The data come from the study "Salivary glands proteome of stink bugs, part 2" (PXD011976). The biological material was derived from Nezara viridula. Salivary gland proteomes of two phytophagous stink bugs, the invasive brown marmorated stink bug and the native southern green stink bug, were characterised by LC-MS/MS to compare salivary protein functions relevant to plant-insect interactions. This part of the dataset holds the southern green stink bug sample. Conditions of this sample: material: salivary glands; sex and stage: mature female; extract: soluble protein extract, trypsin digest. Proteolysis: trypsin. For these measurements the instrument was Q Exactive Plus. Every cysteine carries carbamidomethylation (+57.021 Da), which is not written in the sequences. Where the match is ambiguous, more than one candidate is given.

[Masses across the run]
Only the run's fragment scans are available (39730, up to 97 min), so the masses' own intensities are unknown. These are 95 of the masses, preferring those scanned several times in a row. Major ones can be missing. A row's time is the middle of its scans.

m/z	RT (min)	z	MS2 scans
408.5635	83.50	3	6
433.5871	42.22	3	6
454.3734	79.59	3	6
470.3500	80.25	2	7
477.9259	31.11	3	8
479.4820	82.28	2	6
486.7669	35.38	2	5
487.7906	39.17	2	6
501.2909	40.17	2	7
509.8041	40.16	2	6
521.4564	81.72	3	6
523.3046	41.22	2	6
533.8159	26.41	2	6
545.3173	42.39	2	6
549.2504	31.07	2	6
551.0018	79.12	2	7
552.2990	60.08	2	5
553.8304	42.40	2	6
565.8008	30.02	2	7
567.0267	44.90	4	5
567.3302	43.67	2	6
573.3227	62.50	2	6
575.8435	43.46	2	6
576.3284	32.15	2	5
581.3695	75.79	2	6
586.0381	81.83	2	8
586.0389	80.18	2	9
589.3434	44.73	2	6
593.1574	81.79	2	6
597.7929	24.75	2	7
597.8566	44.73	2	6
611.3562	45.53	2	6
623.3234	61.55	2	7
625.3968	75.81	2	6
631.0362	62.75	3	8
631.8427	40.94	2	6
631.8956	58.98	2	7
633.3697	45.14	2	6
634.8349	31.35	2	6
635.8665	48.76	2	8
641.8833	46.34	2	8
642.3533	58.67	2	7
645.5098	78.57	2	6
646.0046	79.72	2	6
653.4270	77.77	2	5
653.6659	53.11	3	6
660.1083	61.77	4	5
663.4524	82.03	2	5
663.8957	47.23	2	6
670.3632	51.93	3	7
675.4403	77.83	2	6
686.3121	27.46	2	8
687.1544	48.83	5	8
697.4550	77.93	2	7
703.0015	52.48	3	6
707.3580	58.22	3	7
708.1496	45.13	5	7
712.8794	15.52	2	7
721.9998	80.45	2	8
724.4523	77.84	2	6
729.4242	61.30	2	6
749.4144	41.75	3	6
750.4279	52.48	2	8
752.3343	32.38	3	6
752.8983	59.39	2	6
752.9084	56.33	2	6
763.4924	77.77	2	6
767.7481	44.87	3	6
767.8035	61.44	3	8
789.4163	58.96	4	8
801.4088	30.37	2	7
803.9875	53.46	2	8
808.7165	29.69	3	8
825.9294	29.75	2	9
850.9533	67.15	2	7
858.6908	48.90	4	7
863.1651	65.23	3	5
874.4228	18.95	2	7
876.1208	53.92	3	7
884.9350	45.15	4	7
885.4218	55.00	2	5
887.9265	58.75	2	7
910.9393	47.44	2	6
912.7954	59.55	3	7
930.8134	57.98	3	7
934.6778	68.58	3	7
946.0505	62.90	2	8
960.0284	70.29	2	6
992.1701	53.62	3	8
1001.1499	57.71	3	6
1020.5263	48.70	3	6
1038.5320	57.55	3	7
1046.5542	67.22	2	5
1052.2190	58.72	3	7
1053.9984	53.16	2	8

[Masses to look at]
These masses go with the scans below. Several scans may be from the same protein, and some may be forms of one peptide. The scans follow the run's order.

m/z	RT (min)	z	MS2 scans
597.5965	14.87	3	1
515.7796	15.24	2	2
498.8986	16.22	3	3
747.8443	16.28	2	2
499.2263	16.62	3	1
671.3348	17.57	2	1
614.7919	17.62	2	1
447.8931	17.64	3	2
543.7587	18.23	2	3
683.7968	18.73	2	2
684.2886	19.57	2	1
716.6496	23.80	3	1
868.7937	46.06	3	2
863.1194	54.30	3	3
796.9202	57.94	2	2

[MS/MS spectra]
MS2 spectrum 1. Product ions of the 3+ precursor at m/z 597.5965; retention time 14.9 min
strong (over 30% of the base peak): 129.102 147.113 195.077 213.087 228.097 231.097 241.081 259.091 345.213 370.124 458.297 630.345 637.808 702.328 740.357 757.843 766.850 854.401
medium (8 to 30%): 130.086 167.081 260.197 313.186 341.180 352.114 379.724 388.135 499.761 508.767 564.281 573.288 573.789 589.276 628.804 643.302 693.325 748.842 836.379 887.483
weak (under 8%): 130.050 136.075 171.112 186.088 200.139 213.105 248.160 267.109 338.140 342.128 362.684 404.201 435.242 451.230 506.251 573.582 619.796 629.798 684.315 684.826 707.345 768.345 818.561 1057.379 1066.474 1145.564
Annotated peaks:
mz,ion
147.113,y(1) +K
248.160,y(2) +T
345.213,y(3) +P
458.297,y(4) +L
630.345,y(6) +GD
379.724,y(7)++ +K
887.483,y(8) +E
508.767,y(9)++ +E
1145.564,y(10) +E
573.288,y(10)++
637.808,y(11)++ +E
702.328,y(12)++ +E
766.850,y(13)++ +E
259.091,b(2) +EE
388.135,b(3) +E
129.102,y(1)-H2O
130.086,y(1)-NH3
435.242,y(8)-H2O++
499.761,y(9)-H2O++
564.281,y(10)-H2O++
628.804,y(11)-H2O++
693.325,y(12)-H2O++
757.843,y(13)-H2O++
241.081,b(2)-H2O
370.124,b(3)-H2O
231.097,a(2)
573.789,y(10)++ isotope
Candidate sequences: {"EEEEEEEEKGDLPTK": 0.99}

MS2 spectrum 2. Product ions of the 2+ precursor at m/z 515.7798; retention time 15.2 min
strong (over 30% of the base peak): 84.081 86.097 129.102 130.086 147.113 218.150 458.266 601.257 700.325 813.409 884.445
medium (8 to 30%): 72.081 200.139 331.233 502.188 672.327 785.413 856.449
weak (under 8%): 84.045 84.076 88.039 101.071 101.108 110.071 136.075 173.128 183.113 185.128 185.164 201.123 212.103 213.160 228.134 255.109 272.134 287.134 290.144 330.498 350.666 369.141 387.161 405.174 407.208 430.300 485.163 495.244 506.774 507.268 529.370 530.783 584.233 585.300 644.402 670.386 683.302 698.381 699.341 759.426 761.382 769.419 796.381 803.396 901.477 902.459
Annotated peaks:
mz,ion
147.113,y(1) +K
218.150,y(2) +A
331.233,y(3) +I
430.300,y(4) +V
529.370,y(5) +V
644.402,y(6) +D
759.426,y(7) +D
458.266,y(8)++ +R
272.134,b(2) +DR
387.161,b(3) +D
502.188,b(4) +D
601.257,b(5) +V
700.325,b(6) +V
350.666,b(6)++
813.409,b(7) +I
407.208,b(7)++
884.445,b(8) +A
129.102,y(1)-H2O
130.086,y(1)-NH3
200.139,y(2)-H2O
201.123,y(2)-NH3
255.109,b(2)-NH3
485.163,b(4)-NH3
584.233,b(5)-NH3
683.302,b(6)-NH3
796.381,b(7)-NH3
88.039,a(1)
672.327,a(6)
785.413,a(7)
856.449,a(8)
506.774,parent-H2O++
507.268,parent-NH3++
185.128,IA internal
185.164,VI-CO internal
213.160,VI internal
72.081,immonium V
84.081,immonium K-NH3
86.097,immonium L/I
101.108,immonium K
Candidate sequences: {"DRDDVVIAK": 0.99}

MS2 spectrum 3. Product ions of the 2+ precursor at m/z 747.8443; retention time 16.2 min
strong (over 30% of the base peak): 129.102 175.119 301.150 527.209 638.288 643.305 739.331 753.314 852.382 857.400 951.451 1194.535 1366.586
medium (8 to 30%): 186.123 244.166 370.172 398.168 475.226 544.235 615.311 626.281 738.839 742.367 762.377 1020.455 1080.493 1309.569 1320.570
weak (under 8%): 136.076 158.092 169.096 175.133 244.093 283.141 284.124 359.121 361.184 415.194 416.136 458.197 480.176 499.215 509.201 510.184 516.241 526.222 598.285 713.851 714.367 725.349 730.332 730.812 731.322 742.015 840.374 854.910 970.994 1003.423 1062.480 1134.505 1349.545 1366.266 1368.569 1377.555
Annotated peaks:
mz,ion
175.119,y(1) +R
361.184,y(3) +AD
475.226,y(4) +N
638.288,y(5) +Y
753.314,y(6) +D
852.382,y(7) +V
951.451,y(8) +V
1080.493,y(9) +E
1194.535,y(10) +N
1309.569,y(11) +D
1366.586,y(12) +G
186.123,b(2) +KG
301.150,b(3) +D
415.194,b(4) +N
544.235,b(5) +E
643.305,b(6) +V
742.367,b(7) +V
857.400,b(8) +D
1020.455,b(9) +Y
1134.505,b(10) +N
1320.570,b(12) +AD
158.092,y(1)-NH3
458.197,y(4)-NH3
1062.480,y(9)-H2O
169.096,b(2)-NH3
283.141,b(3)-H2O
284.124,b(3)-NH3
398.168,b(4)-NH3
526.222,b(5)-H2O
527.209,b(5)-NH3
626.281,b(6)-NH3
725.349,b(7)-NH3
840.374,b(8)-NH3
516.241,a(5)
615.311,a(6)
738.839,parent-H2O++
739.331,parent-NH3++
244.093,NE internal
359.121,DNE internal
136.076,immonium Y
Candidate sequences: {"KGDNEVVDYNADR": 0.99}

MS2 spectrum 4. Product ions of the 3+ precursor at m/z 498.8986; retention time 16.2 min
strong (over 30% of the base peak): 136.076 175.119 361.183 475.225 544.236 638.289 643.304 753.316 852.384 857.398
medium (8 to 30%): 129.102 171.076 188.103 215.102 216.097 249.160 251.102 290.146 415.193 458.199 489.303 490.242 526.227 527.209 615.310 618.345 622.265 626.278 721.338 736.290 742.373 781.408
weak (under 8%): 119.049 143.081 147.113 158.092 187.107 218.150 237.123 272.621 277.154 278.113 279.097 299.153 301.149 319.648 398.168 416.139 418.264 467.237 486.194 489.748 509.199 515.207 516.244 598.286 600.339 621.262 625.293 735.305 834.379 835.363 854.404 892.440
The same neutral mass as scan 3, at another charge and at about the same time. The peaks in common include that scan's b(7), b(8), y(1), y(3), y(4), y(5), y(6) and y(7).
Annotated peaks:
mz,ion
175.119,y(1) +R
290.146,y(2) +D
361.183,y(3) +A
475.225,y(4) +N
638.289,y(5) +Y
319.648,y(5)++
753.316,y(6) +D
852.384,y(7) +V
301.149,b(3) +KGD
415.193,b(4) +N
544.236,b(5) +E
272.621,b(5)++
643.304,b(6) +V
742.373,b(7) +V
857.398,b(8) +D
158.092,y(1)-NH3
458.199,y(4)-NH3
621.262,y(5)-NH3
735.305,y(6)-H2O
736.290,y(6)-NH3
834.379,y(7)-H2O
835.363,y(7)-NH3
398.168,b(4)-NH3
526.227,b(5)-H2O
527.209,b(5)-NH3
625.293,b(6)-H2O
626.278,b(6)-NH3
516.244,a(5)
615.310,a(6)
187.107,VD-CO internal
215.102,VD internal
251.102,DY-CO internal
278.113,YN internal
279.097,DY internal
416.139,GDNE internal
136.076,immonium Y
Candidate sequences: {"KGDNEVVDYNADR": 0.99}
Probable co-eluting peptide: NTYEASIAK/2 at m/z 498.75, with y(1) 147.113, b(2) 216.097, y(2) 218.150, y(4) 418.264, y(5) 489.303, y(6) 618.345, y(7) 781.408

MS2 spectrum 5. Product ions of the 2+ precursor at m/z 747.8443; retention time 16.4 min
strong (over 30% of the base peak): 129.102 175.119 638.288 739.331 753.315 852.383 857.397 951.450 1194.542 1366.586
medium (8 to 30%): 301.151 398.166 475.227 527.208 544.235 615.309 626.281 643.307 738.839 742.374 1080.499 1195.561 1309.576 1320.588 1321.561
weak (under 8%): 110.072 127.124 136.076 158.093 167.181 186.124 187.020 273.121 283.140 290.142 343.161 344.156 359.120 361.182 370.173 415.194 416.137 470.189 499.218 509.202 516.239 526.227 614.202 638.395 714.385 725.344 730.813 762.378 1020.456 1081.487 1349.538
The same precursor as scan 3 and at about the same time. Shared peaks include scan 3's y(5), y(6), y(7), y(8), y(9), y(10), y(11) and y(12).
Annotated peaks:
mz,ion
175.119,y(1) +R
290.142,y(2) +D
361.182,y(3) +A
475.227,y(4) +N
638.288,y(5) +Y
753.315,y(6) +D
852.383,y(7) +V
951.450,y(8) +V
1080.499,y(9) +E
1194.542,y(10) +N
1309.576,y(11) +D
1366.586,y(12) +G
186.124,b(2) +KG
301.151,b(3) +D
415.194,b(4) +N
544.235,b(5) +E
643.307,b(6) +V
742.374,b(7) +V
857.397,b(8) +D
1020.456,b(9) +Y
1320.588,b(12) +NAD
158.093,y(1)-NH3
273.121,y(2)-NH3
344.156,y(3)-NH3
283.140,b(3)-H2O
398.166,b(4)-NH3
526.227,b(5)-H2O
527.208,b(5)-NH3
626.281,b(6)-NH3
725.344,b(7)-NH3
516.239,a(5)
615.309,a(6)
738.839,parent-H2O++
739.331,parent-NH3++
343.161,NEV internal
359.120,DNE internal
136.076,immonium Y
Candidate sequences: {"KGDNEVVDYNADR": 0.99}

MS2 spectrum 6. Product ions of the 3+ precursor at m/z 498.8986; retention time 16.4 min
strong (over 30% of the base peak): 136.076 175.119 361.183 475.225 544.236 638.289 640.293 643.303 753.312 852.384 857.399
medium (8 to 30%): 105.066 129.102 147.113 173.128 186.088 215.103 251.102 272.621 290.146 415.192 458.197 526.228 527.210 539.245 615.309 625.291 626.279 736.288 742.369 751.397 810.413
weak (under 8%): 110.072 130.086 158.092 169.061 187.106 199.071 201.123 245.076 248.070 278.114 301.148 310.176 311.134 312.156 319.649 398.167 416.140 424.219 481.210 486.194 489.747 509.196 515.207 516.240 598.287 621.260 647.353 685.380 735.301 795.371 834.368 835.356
Same precursor as scan 4 and at about the same time. Shared peaks include scan 4's y(1), y(2), y(3), y(4), y(5), y(5)++, y(6) and y(7).
Annotated peaks:
mz,ion
175.119,y(1) +R
290.146,y(2) +D
361.183,y(3) +A
475.225,y(4) +N
638.289,y(5) +Y
319.649,y(5)++
753.312,y(6) +D
852.384,y(7) +V
301.148,b(3) +KGD
415.192,b(4) +N
544.236,b(5) +E
272.621,b(5)++
643.303,b(6) +V
742.369,b(7) +V
857.399,b(8) +D
158.092,y(1)-NH3
458.197,y(4)-NH3
621.260,y(5)-NH3
311.134,y(5)-NH3++
735.301,y(6)-H2O
736.288,y(6)-NH3
834.368,y(7)-H2O
835.356,y(7)-NH3
398.167,b(4)-NH3
526.228,b(5)-H2O
527.210,b(5)-NH3
625.291,b(6)-H2O
626.279,b(6)-NH3
516.240,a(5)
615.309,a(6)
186.088,NA internal
187.106,VD-CO internal
215.103,VD internal
278.114,YN internal
416.140,GDNE internal
136.076,immonium Y
Candidate sequences: {"KGDNEVVDYNADR": 0.99}

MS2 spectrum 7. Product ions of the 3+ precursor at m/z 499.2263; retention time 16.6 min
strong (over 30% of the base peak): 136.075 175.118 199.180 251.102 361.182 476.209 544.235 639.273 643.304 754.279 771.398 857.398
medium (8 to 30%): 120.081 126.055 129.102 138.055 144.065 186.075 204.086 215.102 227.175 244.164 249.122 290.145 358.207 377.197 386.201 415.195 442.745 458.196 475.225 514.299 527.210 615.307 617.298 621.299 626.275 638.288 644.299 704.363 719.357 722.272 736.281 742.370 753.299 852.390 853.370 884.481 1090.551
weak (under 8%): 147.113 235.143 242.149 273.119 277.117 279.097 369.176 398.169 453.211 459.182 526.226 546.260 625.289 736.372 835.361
Relative to scan 3, this peptide measures about 0.98 Da heavier. The peaks in common include scan 3's b(4), b(5), b(6), b(7), b(8), y(1) and y(3). Moved by the same mass: scan 3's y(4) to 476.209, y(5) to 639.273, y(7) to 853.370.
Annotated peaks:
mz,ion
175.118,y(1) +R
290.145,y(2) +D
361.182,y(3) +A
476.209,y(4) +N[+0.9840]
639.273,y(5) +Y
853.370,y(7) +VD
415.195,b(4)
544.235,b(5) +E
643.304,b(6) +V
742.370,b(7) +V
857.398,b(8) +D
273.119,y(2)-NH3
458.196,y(4)-H2O
459.182,y(4)-NH3
736.281,y(6)-H2O
835.361,y(7)-H2O
398.169,b(4)-NH3
526.226,b(5)-H2O
527.210,b(5)-NH3
625.289,b(6)-H2O
626.275,b(6)-NH3
615.307,a(6)
215.102,VD internal
251.102,DY-CO internal
279.097,DY internal
136.075,immonium Y
Candidate sequences: {"KGDNEVVDYN[+0.9840]ADR": 0.99}

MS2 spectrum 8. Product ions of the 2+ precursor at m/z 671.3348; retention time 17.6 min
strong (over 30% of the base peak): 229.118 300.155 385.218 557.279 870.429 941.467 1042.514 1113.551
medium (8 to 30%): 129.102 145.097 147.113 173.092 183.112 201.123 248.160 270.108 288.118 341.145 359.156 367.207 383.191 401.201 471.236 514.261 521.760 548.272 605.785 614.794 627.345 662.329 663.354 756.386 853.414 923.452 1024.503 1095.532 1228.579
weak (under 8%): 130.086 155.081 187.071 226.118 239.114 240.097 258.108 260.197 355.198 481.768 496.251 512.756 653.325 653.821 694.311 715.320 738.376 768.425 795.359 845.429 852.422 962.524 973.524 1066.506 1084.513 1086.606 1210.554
Annotated peaks:
mz,ion
147.113,y(1) +K
248.160,y(2) +T
385.218,y(3) +H
514.261,y(4) +E
627.345,y(5) +L
756.386,y(6) +E
870.429,y(7) +N
941.467,y(8) +A
471.236,y(8)++
1042.514,y(9) +T
521.760,y(9)++
1113.551,y(10) +A
557.279,y(10)++
1228.579,y(11) +D
614.794,y(11)++
229.118,b(2) +ID
300.155,b(3) +A
401.201,b(4) +T
715.320,b(7) +ANE
129.102,y(1)-H2O
130.086,y(1)-NH3
367.207,y(3)-H2O
496.251,y(4)-H2O
738.376,y(6)-H2O
852.422,y(7)-H2O
923.452,y(8)-H2O
1024.503,y(9)-H2O
512.756,y(9)-H2O++
1095.532,y(10)-H2O
548.272,y(10)-H2O++
605.785,y(11)-H2O++
383.191,b(4)-H2O
201.123,a(2)
662.329,parent-H2O++
145.097,AT-CO internal
155.081,AT-H2O internal
173.092,AT internal
187.071,DA internal
239.114,HT internal
270.108,DAT-H2O internal
288.118,DAT internal
359.156,DATA internal
Candidate sequences: {"IDATANELEHTK": 0.99}

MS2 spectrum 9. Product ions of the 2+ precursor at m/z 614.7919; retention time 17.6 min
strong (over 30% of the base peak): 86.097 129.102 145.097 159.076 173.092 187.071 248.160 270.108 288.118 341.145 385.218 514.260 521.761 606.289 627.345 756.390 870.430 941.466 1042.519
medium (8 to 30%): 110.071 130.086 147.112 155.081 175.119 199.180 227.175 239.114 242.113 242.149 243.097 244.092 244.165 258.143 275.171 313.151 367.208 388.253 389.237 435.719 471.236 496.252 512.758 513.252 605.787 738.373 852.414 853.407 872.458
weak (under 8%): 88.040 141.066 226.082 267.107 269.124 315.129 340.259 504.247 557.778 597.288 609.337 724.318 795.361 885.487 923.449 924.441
Against scan 8, the neutral mass is about 113.09 Da lighter. Recurring here: that scan's y(4), y(5), y(6), y(7), y(8), y(8)++, y(9) and y(9)++. Shifted by that mass: that scan's b(3) to 187.071 (b(2) here), b(4) to 288.118 (b(3) here).
Annotated peaks:
mz,ion
147.112,y(1) +K
248.160,y(2) +T
385.218,y(3) +H
514.260,y(4) +E
627.345,y(5) +L
756.390,y(6) +E
870.430,y(7) +N
435.719,y(7)++
941.466,y(8) +A
471.236,y(8)++
1042.519,y(9) +T
521.761,y(9)++
187.071,b(2) +DA
288.118,b(3) +T
129.102,y(1)-H2O
130.086,y(1)-NH3
367.208,y(3)-H2O
496.252,y(4)-H2O
609.337,y(5)-H2O
738.373,y(6)-H2O
852.414,y(7)-H2O
853.407,y(7)-NH3
923.449,y(8)-H2O
924.441,y(8)-NH3
512.758,y(9)-H2O++
513.252,y(9)-NH3++
270.108,b(3)-H2O
341.145,b(4)-H2O
88.040,a(1)
159.076,a(2)
605.787,parent-H2O++
145.097,AT-CO internal
155.081,AT-H2O internal
173.092,AT internal
226.082,NE-H2O internal
239.114,HT internal
244.092,NE internal
267.107,EH internal
315.129,ANE internal
86.097,immonium L/I
110.071,immonium H
Candidate sequences: {"DATANELEHTK": 0.99}

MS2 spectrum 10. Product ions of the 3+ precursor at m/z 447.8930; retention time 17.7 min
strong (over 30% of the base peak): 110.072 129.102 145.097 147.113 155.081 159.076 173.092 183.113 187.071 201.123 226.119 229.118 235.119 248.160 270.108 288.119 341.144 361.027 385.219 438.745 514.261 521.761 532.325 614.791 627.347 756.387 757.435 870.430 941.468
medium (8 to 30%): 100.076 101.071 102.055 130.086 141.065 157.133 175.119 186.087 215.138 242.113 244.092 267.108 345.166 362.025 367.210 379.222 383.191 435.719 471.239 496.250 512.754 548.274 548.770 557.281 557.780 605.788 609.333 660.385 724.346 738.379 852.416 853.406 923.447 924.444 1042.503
Same neutral mass as scan 8, at another charge and at about the same time. The peaks in common include scan 8's y(5), y(6), y(7), y(8), y(8)++, y(9)++, y(10)++ and y(11)++.
Annotated peaks:
mz,ion
147.113,y(1) +K
248.160,y(2) +T
385.219,y(3) +H
514.261,y(4) +E
627.347,y(5) +L
756.387,y(6) +E
870.430,y(7) +N
435.719,y(7)++
941.468,y(8) +A
471.239,y(8)++
521.761,y(9)++ +T
557.281,y(10)++ +A
614.791,y(11)++ +D
229.118,b(2) +ID
129.102,y(1)-H2O
130.086,y(1)-NH3
367.210,y(3)-H2O
496.250,y(4)-H2O
609.333,y(5)-H2O
738.379,y(6)-H2O
852.416,y(7)-H2O
853.406,y(7)-NH3
924.444,y(8)-NH3
512.754,y(9)-H2O++
548.274,y(10)-H2O++
548.770,y(10)-NH3++
605.788,y(11)-H2O++
383.191,b(4)-H2O
201.123,a(2)
145.097,AT-CO internal
155.081,AT-H2O internal
159.076,DA-CO internal
173.092,AT internal
186.087,AN internal
187.071,DA internal
244.092,NE internal
267.108,EH internal
270.108,DAT-H2O internal
288.119,DAT internal
102.055,immonium E
110.072,immonium H
557.780,y(10)++ isotope
Candidate sequences: {"IDATANELEHTK": 0.99}

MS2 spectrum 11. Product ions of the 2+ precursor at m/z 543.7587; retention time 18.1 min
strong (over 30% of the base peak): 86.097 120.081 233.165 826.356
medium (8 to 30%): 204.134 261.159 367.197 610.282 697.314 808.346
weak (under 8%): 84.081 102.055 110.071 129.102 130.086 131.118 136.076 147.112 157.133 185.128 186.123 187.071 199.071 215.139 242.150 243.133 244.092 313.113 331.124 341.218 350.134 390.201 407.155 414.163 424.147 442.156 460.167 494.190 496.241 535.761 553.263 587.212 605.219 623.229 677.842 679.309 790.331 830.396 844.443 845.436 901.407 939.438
Annotated peaks:
mz,ion
147.112,y(1) +K
204.134,y(2) +G
367.197,y(3) +Y
496.241,y(4) +E
553.263,y(5) +G
610.282,y(6) +G
697.314,y(7) +S
826.356,y(8) +E
939.438,y(9) +I
261.159,b(2) +FI
390.201,b(3) +E
129.102,y(1)-H2O
130.086,y(1)-NH3
186.123,y(2)-H2O
679.309,y(7)-H2O
808.346,y(8)-H2O
233.165,a(2)
187.071,GE internal
215.139,IE-CO internal
243.133,IE internal
244.092,GGE internal
331.124,ESGG internal
350.134,GEY internal
407.155,GGEY internal
84.081,immonium K-NH3
86.097,immonium L/I
102.055,immonium E
120.081,immonium F
136.076,immonium Y
Candidate sequences: {"FIESGGEYGK": 0.99}

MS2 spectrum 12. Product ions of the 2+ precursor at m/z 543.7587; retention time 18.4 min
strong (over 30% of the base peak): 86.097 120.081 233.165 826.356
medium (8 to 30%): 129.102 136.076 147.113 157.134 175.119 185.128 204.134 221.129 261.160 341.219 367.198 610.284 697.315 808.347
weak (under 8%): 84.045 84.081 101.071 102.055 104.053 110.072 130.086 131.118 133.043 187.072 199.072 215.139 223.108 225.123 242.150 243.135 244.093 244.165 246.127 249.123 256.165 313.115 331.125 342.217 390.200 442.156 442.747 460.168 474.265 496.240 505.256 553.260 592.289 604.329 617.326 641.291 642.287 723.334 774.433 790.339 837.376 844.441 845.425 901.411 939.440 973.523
The same precursor as scan 11 and at about the same time. Recurring here: scan 11's y(2), y(3), y(4), y(5), y(6), y(7), y(8) and y(9).
Annotated peaks:
mz,ion
147.113,y(1) +K
204.134,y(2) +G
367.198,y(3) +Y
496.240,y(4) +E
553.260,y(5) +G
610.284,y(6) +G
697.315,y(7) +S
826.356,y(8) +E
939.440,y(9) +I
261.160,b(2) +FI
390.200,b(3) +E
129.102,y(1)-H2O
130.086,y(1)-NH3
808.347,y(8)-H2O
233.165,a(2)
187.072,GE internal
215.139,IE-CO internal
225.123,IE-H2O internal
243.135,IE internal
244.093,GGE internal
331.125,ESGG internal
84.045,immonium E-H2O
84.081,immonium K-NH3
86.097,immonium L/I
102.055,immonium E
120.081,immonium F
136.076,immonium Y
Candidate sequences: {"FIESGGEYGK": 0.99}

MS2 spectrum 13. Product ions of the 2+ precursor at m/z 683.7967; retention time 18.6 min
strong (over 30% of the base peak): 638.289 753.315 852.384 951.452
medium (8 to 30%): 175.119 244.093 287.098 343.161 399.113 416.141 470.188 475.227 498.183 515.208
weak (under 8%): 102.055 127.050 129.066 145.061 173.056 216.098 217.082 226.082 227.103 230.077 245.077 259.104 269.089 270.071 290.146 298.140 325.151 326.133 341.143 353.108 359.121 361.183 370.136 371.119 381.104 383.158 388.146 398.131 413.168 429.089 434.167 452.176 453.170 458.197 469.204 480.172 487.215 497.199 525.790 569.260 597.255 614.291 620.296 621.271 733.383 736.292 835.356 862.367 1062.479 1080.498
Relative to scan 4, the neutral mass is about 128.10 Da lighter. The peaks in common include that scan's y(1), y(2), y(3), y(4), y(5), y(6) and y(7). Shifted by that mass: scan 4's b(3) to 173.056 (b(2) here), b(4) to 287.098 (b(3) here), b(5) to 416.141 (b(4) here), b(6) to 515.208 (b(5) here).
Annotated peaks:
mz,ion
175.119,y(1) +R
290.146,y(2) +D
361.183,y(3) +A
475.227,y(4) +N
638.289,y(5) +Y
753.315,y(6) +D
852.384,y(7) +V
951.452,y(8) +V
1080.498,y(9) +E
173.056,b(2) +GD
287.098,b(3) +N
416.141,b(4) +E
515.208,b(5) +V
458.197,y(4)-NH3
736.292,y(6)-NH3
835.356,y(7)-NH3
1062.479,y(9)-H2O
269.089,b(3)-H2O
270.071,b(3)-NH3
398.131,b(4)-H2O
399.113,b(4)-NH3
497.199,b(5)-H2O
498.183,b(5)-NH3
597.255,b(6)-NH3
145.061,a(2)
259.104,a(3)
388.146,a(4)
487.215,a(5)
216.098,NE-CO internal
226.082,NE-H2O internal
230.077,DN internal
244.093,NE internal
325.151,NEV-H2O internal
343.161,NEV internal
359.121,DNE internal
102.055,immonium E
Candidate sequences: {"GDNEVVDYNADR": 0.99}

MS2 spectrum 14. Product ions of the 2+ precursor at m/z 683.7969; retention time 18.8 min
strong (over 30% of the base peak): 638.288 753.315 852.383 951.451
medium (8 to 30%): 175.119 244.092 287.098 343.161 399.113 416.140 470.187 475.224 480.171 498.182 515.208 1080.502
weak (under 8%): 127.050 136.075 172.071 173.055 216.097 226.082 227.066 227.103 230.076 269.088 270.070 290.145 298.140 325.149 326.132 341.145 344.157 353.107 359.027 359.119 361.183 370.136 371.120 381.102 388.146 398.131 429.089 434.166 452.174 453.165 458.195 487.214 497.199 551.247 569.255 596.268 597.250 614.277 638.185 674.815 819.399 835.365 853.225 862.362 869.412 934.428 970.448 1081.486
The same precursor as scan 13 and at about the same time. Shared peaks include that scan's y(2), y(3), y(4), y(5), y(6), y(7), y(8) and y(9).
Annotated peaks:
mz,ion
175.119,y(1) +R
290.145,y(2) +D
361.183,y(3) +A
475.224,y(4) +N
638.288,y(5) +Y
753.315,y(6) +D
852.383,y(7) +V
951.451,y(8) +V
1080.502,y(9) +E
173.055,b(2) +GD
287.098,b(3) +N
416.140,b(4) +E
515.208,b(5) +V
614.277,b(6) +V
344.157,y(3)-NH3
458.195,y(4)-NH3
934.428,y(8)-NH3
269.088,b(3)-H2O
270.070,b(3)-NH3
398.131,b(4)-H2O
399.113,b(4)-NH3
497.199,b(5)-H2O
498.182,b(5)-NH3
596.268,b(6)-H2O
597.250,b(6)-NH3
388.146,a(4)
487.214,a(5)
216.097,NE-CO internal
226.082,NE-H2O internal
230.076,DN internal
244.092,NE internal
325.149,NEV-H2O internal
343.161,NEV internal
359.119,DNE internal
136.075,immonium Y
Candidate sequences: {"GDNEVVDYNADR": 0.99}

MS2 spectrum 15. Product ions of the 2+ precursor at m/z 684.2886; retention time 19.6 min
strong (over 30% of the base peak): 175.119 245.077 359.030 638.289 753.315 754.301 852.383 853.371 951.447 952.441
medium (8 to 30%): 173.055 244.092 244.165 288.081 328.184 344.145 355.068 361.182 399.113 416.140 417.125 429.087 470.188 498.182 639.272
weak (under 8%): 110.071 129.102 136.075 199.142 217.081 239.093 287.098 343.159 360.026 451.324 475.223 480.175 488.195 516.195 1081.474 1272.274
Compared with scan 14, this peptide measures about 0.98 Da heavier. Shared peaks include that scan's b(2), y(1), y(3), y(4), y(5), y(6), y(7) and y(8). Moved by the same mass: scan 14's b(3) to 288.081, b(4) to 417.125, b(5) to 516.195.
Annotated peaks:
mz,ion
175.119,y(1) +R
361.182,y(3) +AD
475.223,y(4) +N
638.289,y(5) +Y
753.315,y(6) +D
852.383,y(7) +V
951.447,y(8) +V
173.055,b(2) +GD
288.081,b(3) +N[+0.9840]
417.125,b(4) +E
516.195,b(5) +V
399.113,b(4)-H2O
498.182,b(5)-H2O
488.195,a(5)
199.142,VV internal
217.081,N[+0.9840]E-CO internal
245.077,N[+0.9840]E internal
328.184,EVV internal
344.145,N[+0.9840]EV internal
136.075,immonium Y
Candidate sequences: {"GDN[+0.9840]EVVDYNADR": 0.85}

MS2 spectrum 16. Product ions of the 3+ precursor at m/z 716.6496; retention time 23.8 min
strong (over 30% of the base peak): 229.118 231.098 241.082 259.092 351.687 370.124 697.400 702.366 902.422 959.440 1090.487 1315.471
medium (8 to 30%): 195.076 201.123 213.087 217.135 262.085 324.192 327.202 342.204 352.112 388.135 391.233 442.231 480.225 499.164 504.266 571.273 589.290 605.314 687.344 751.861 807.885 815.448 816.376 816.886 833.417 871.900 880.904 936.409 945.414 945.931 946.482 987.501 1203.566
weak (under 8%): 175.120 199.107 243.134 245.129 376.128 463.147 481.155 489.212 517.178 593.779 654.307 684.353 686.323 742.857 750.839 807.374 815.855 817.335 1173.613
Against scan 1, this peptide measures about 357.16 Da heavier. Shared peaks include scan 1's b(2) and b(3). Shifted by that mass: that scan's y(1) to 504.266 (y(4) here), y(2) to 605.314 (y(5) here), y(3) to 702.366 (y(6) here), y(4) to 815.448 (y(7) here), y(6) to 987.501 (y(9) here).
Annotated peaks:
mz,ion
504.266,y(4)
605.314,y(5) +T
702.366,y(6) +P
351.687,y(6)++
815.448,y(7) +L
987.501,y(9) +GD
687.344,y(12)++ +EEK
751.861,y(13)++ +E
816.376,y(14)++ +E
880.904,y(15)++ +E
259.092,b(2) +EE
388.135,b(3) +E
517.178,b(4) +E
243.134,y(2)-H2O
684.353,y(6)-H2O
742.857,y(13)-H2O++
807.374,y(14)-H2O++
871.900,y(15)-H2O++
936.409,y(16)-H2O++
241.082,b(2)-H2O
370.124,b(3)-H2O
499.164,b(4)-H2O
1315.471,b(11)-H2O
231.098,a(2)
199.107,PT internal
201.123,DL-CO internal
229.118,DL internal
327.202,PTK internal
442.231,PTKD internal
571.273,PTKDE internal
Candidate sequences: {"EEEEEEEEKGDLPTKDEL": 0.99}

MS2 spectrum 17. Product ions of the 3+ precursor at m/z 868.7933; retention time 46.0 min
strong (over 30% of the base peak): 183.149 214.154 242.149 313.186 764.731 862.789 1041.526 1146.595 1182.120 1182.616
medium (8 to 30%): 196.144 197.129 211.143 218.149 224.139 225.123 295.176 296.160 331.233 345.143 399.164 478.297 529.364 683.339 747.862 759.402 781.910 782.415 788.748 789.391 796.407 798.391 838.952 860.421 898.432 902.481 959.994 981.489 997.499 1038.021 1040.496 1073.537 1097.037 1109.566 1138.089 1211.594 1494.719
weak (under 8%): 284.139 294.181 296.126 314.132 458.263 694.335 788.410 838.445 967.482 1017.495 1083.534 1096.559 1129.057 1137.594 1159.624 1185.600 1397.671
Relative to scan 2, this peptide measures about 1573.81 Da heavier. Recurring here: that scan's y(2), y(3), y(5) and y(8)++.
Annotated peaks:
mz,ion
218.149,y(2) +AK
331.233,y(3) +I
529.364,y(5) +VV
458.263,y(8)++ +RDD
781.910,y(14)++
838.445,y(15)++ +L
902.481,y(16)++ +Q
959.994,y(17)++ +D
1041.526,y(18)++ +Y
1146.595,y(20)++ +PI
764.731,y(20)+++
1182.120,y(21)++ +A
788.410,y(21)+++
242.149,b(2) +QL
313.186,b(3) +A
1138.089,y(20)-NH3++
224.139,b(2)-H2O
225.123,b(2)-NH3
295.176,b(3)-H2O
296.160,b(3)-NH3
1211.594,b(11)-NH3
1129.057,b(20)-NH3++
1185.600,b(21)-NH3++
214.154,a(2)
862.789,parent-H2O+++
183.149,PI-CO internal
211.143,PI internal
782.415,y(14)++ isotope
838.952,y(15)++ isotope
1182.616,y(21)++ isotope
Candidate sequences: {"QLAPIYDQLGEAFKDRDDVVIAK": 0.99}

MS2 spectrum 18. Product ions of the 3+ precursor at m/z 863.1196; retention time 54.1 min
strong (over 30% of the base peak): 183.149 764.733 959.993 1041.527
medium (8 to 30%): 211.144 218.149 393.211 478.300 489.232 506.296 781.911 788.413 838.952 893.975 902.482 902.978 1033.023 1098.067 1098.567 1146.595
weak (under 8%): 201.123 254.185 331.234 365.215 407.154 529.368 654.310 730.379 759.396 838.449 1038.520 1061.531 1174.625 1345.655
Compared with scan 17, this peptide measures about 17.02 Da lighter. Shared peaks include that scan's y(14)++, y(15)++, y(16)++, y(17)++, y(18)++, y(20)++, y(20)+++ and y(21)+++.
Annotated peaks:
mz,ion
218.149,y(2) +AK
331.234,y(3) +I
529.368,y(5) +VV
781.911,y(14)++
838.449,y(15)++ +L
902.482,y(16)++ +Q
959.993,y(17)++ +D
1041.527,y(18)++ +Y
1098.067,y(19)++ +I
1146.595,y(20)++ +P
764.733,y(20)+++
788.413,y(21)+++ +A
393.211,b(4)
506.296,b(5) +I
201.123,y(2)-NH3
893.975,y(16)-NH3++
365.215,a(4)
478.300,a(5)
183.149,PI-CO internal
211.144,PI internal
407.154,YDQ internal
489.232,PIYD internal
730.379,PIYDQL internal
902.978,y(16)++ isotope
1098.567,y(19)++ isotope
Candidate sequences: {"[-17.0265]-QLAPIYDQLGEAFKDRDDVVIAK": 0.90}

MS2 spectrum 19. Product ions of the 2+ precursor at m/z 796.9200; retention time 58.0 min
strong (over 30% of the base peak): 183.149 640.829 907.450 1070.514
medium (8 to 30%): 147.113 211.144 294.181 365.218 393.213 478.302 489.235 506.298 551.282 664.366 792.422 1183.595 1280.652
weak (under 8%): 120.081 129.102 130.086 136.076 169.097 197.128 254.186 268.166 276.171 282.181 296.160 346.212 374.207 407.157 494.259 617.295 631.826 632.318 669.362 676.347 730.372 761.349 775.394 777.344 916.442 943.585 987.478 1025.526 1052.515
Annotated peaks:
mz,ion
147.113,y(1) +K
294.181,y(2) +F
365.218,y(3) +A
494.259,y(4) +E
551.282,y(5) +G
664.366,y(6) +L
792.422,y(7) +Q
907.450,y(8) +D
1070.514,y(9) +Y
1183.595,y(10) +I
1280.652,y(11) +P
640.829,y(11)++
676.347,y(12)++ +A
129.102,y(1)-H2O
130.086,y(1)-NH3
276.171,y(2)-H2O
775.394,y(7)-NH3
631.826,y(11)-H2O++
632.318,y(11)-NH3++
296.160,b(3)-NH3
393.213,b(4)-NH3
506.298,b(5)-NH3
669.362,b(6)-NH3
1025.526,b(9)-NH3
169.097,AP internal
183.149,PI-CO internal
211.144,PI internal
282.181,LAP internal
374.207,PIY internal
407.157,YDQ internal
489.235,PIYD internal
617.295,PIYDQ internal
730.372,PIYDQL internal
120.081,immonium F
136.076,immonium Y
Candidate sequences: {"QLAPIYDQLGEAFK": 0.99}

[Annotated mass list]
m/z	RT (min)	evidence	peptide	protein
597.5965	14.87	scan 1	EEEEEEEEKGDLPTK	Protein disulfide-isomerase (A0A9P0HDX3)
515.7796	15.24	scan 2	DRDDVVIAK	Protein disulfide-isomerase (A0A9P0HDX3)
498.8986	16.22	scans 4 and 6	KGDNEVVDYNADR	Protein disulfide-isomerase (A0A9P0HDX3)
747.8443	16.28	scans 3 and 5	KGDNEVVDYNADR	Protein disulfide-isomerase (A0A9P0HDX3)
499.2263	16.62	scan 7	KGDNEVVDYN[+0.9840]ADR	Protein disulfide-isomerase (A0A9P0HDX3)
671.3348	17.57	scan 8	IDATANELEHTK	Protein disulfide-isomerase (A0A9P0HDX3)
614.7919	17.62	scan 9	DATANELEHTK	Protein disulfide-isomerase (A0A9P0HDX3)
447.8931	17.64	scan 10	IDATANELEHTK	Protein disulfide-isomerase (A0A9P0HDX3)
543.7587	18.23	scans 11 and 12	FIESGGEYGK	Protein disulfide-isomerase (A0A9P0HDX3)
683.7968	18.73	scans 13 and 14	GDNEVVDYNADR	Protein disulfide-isomerase (A0A9P0HDX3)
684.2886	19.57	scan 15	GDN[+0.9840]EVVDYNADR	Protein disulfide-isomerase (A0A9P0HDX3)
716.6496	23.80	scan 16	EEEEEEEEKGDLPTKDEL	Protein disulfide-isomerase (A0A9P0HDX3)
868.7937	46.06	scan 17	QLAPIYDQLGEAFKDRDDVVIAK	Protein disulfide-isomerase (A0A9P0HDX3)
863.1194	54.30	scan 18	[-17.0265]-QLAPIYDQLGEAFKDRDDVVIAK	Protein disulfide-isomerase (A0A9P0HDX3)
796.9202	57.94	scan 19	QLAPIYDQLGEAFK	Protein disulfide-isomerase (A0A9P0HDX3)

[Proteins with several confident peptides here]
- Scans 1, 2, 3, 4, 5, 6, 7, 8, 9, 10, 11, 12, 13, 14, 15, 16, 17, 18 and 19: 10 peptides of Protein disulfide-isomerase (NEZAVI_LOCUS9495, A0A9P0HDX3). These scans cover residues 403-437, 449-461, 469-478 and 488-505 of its 505 residues.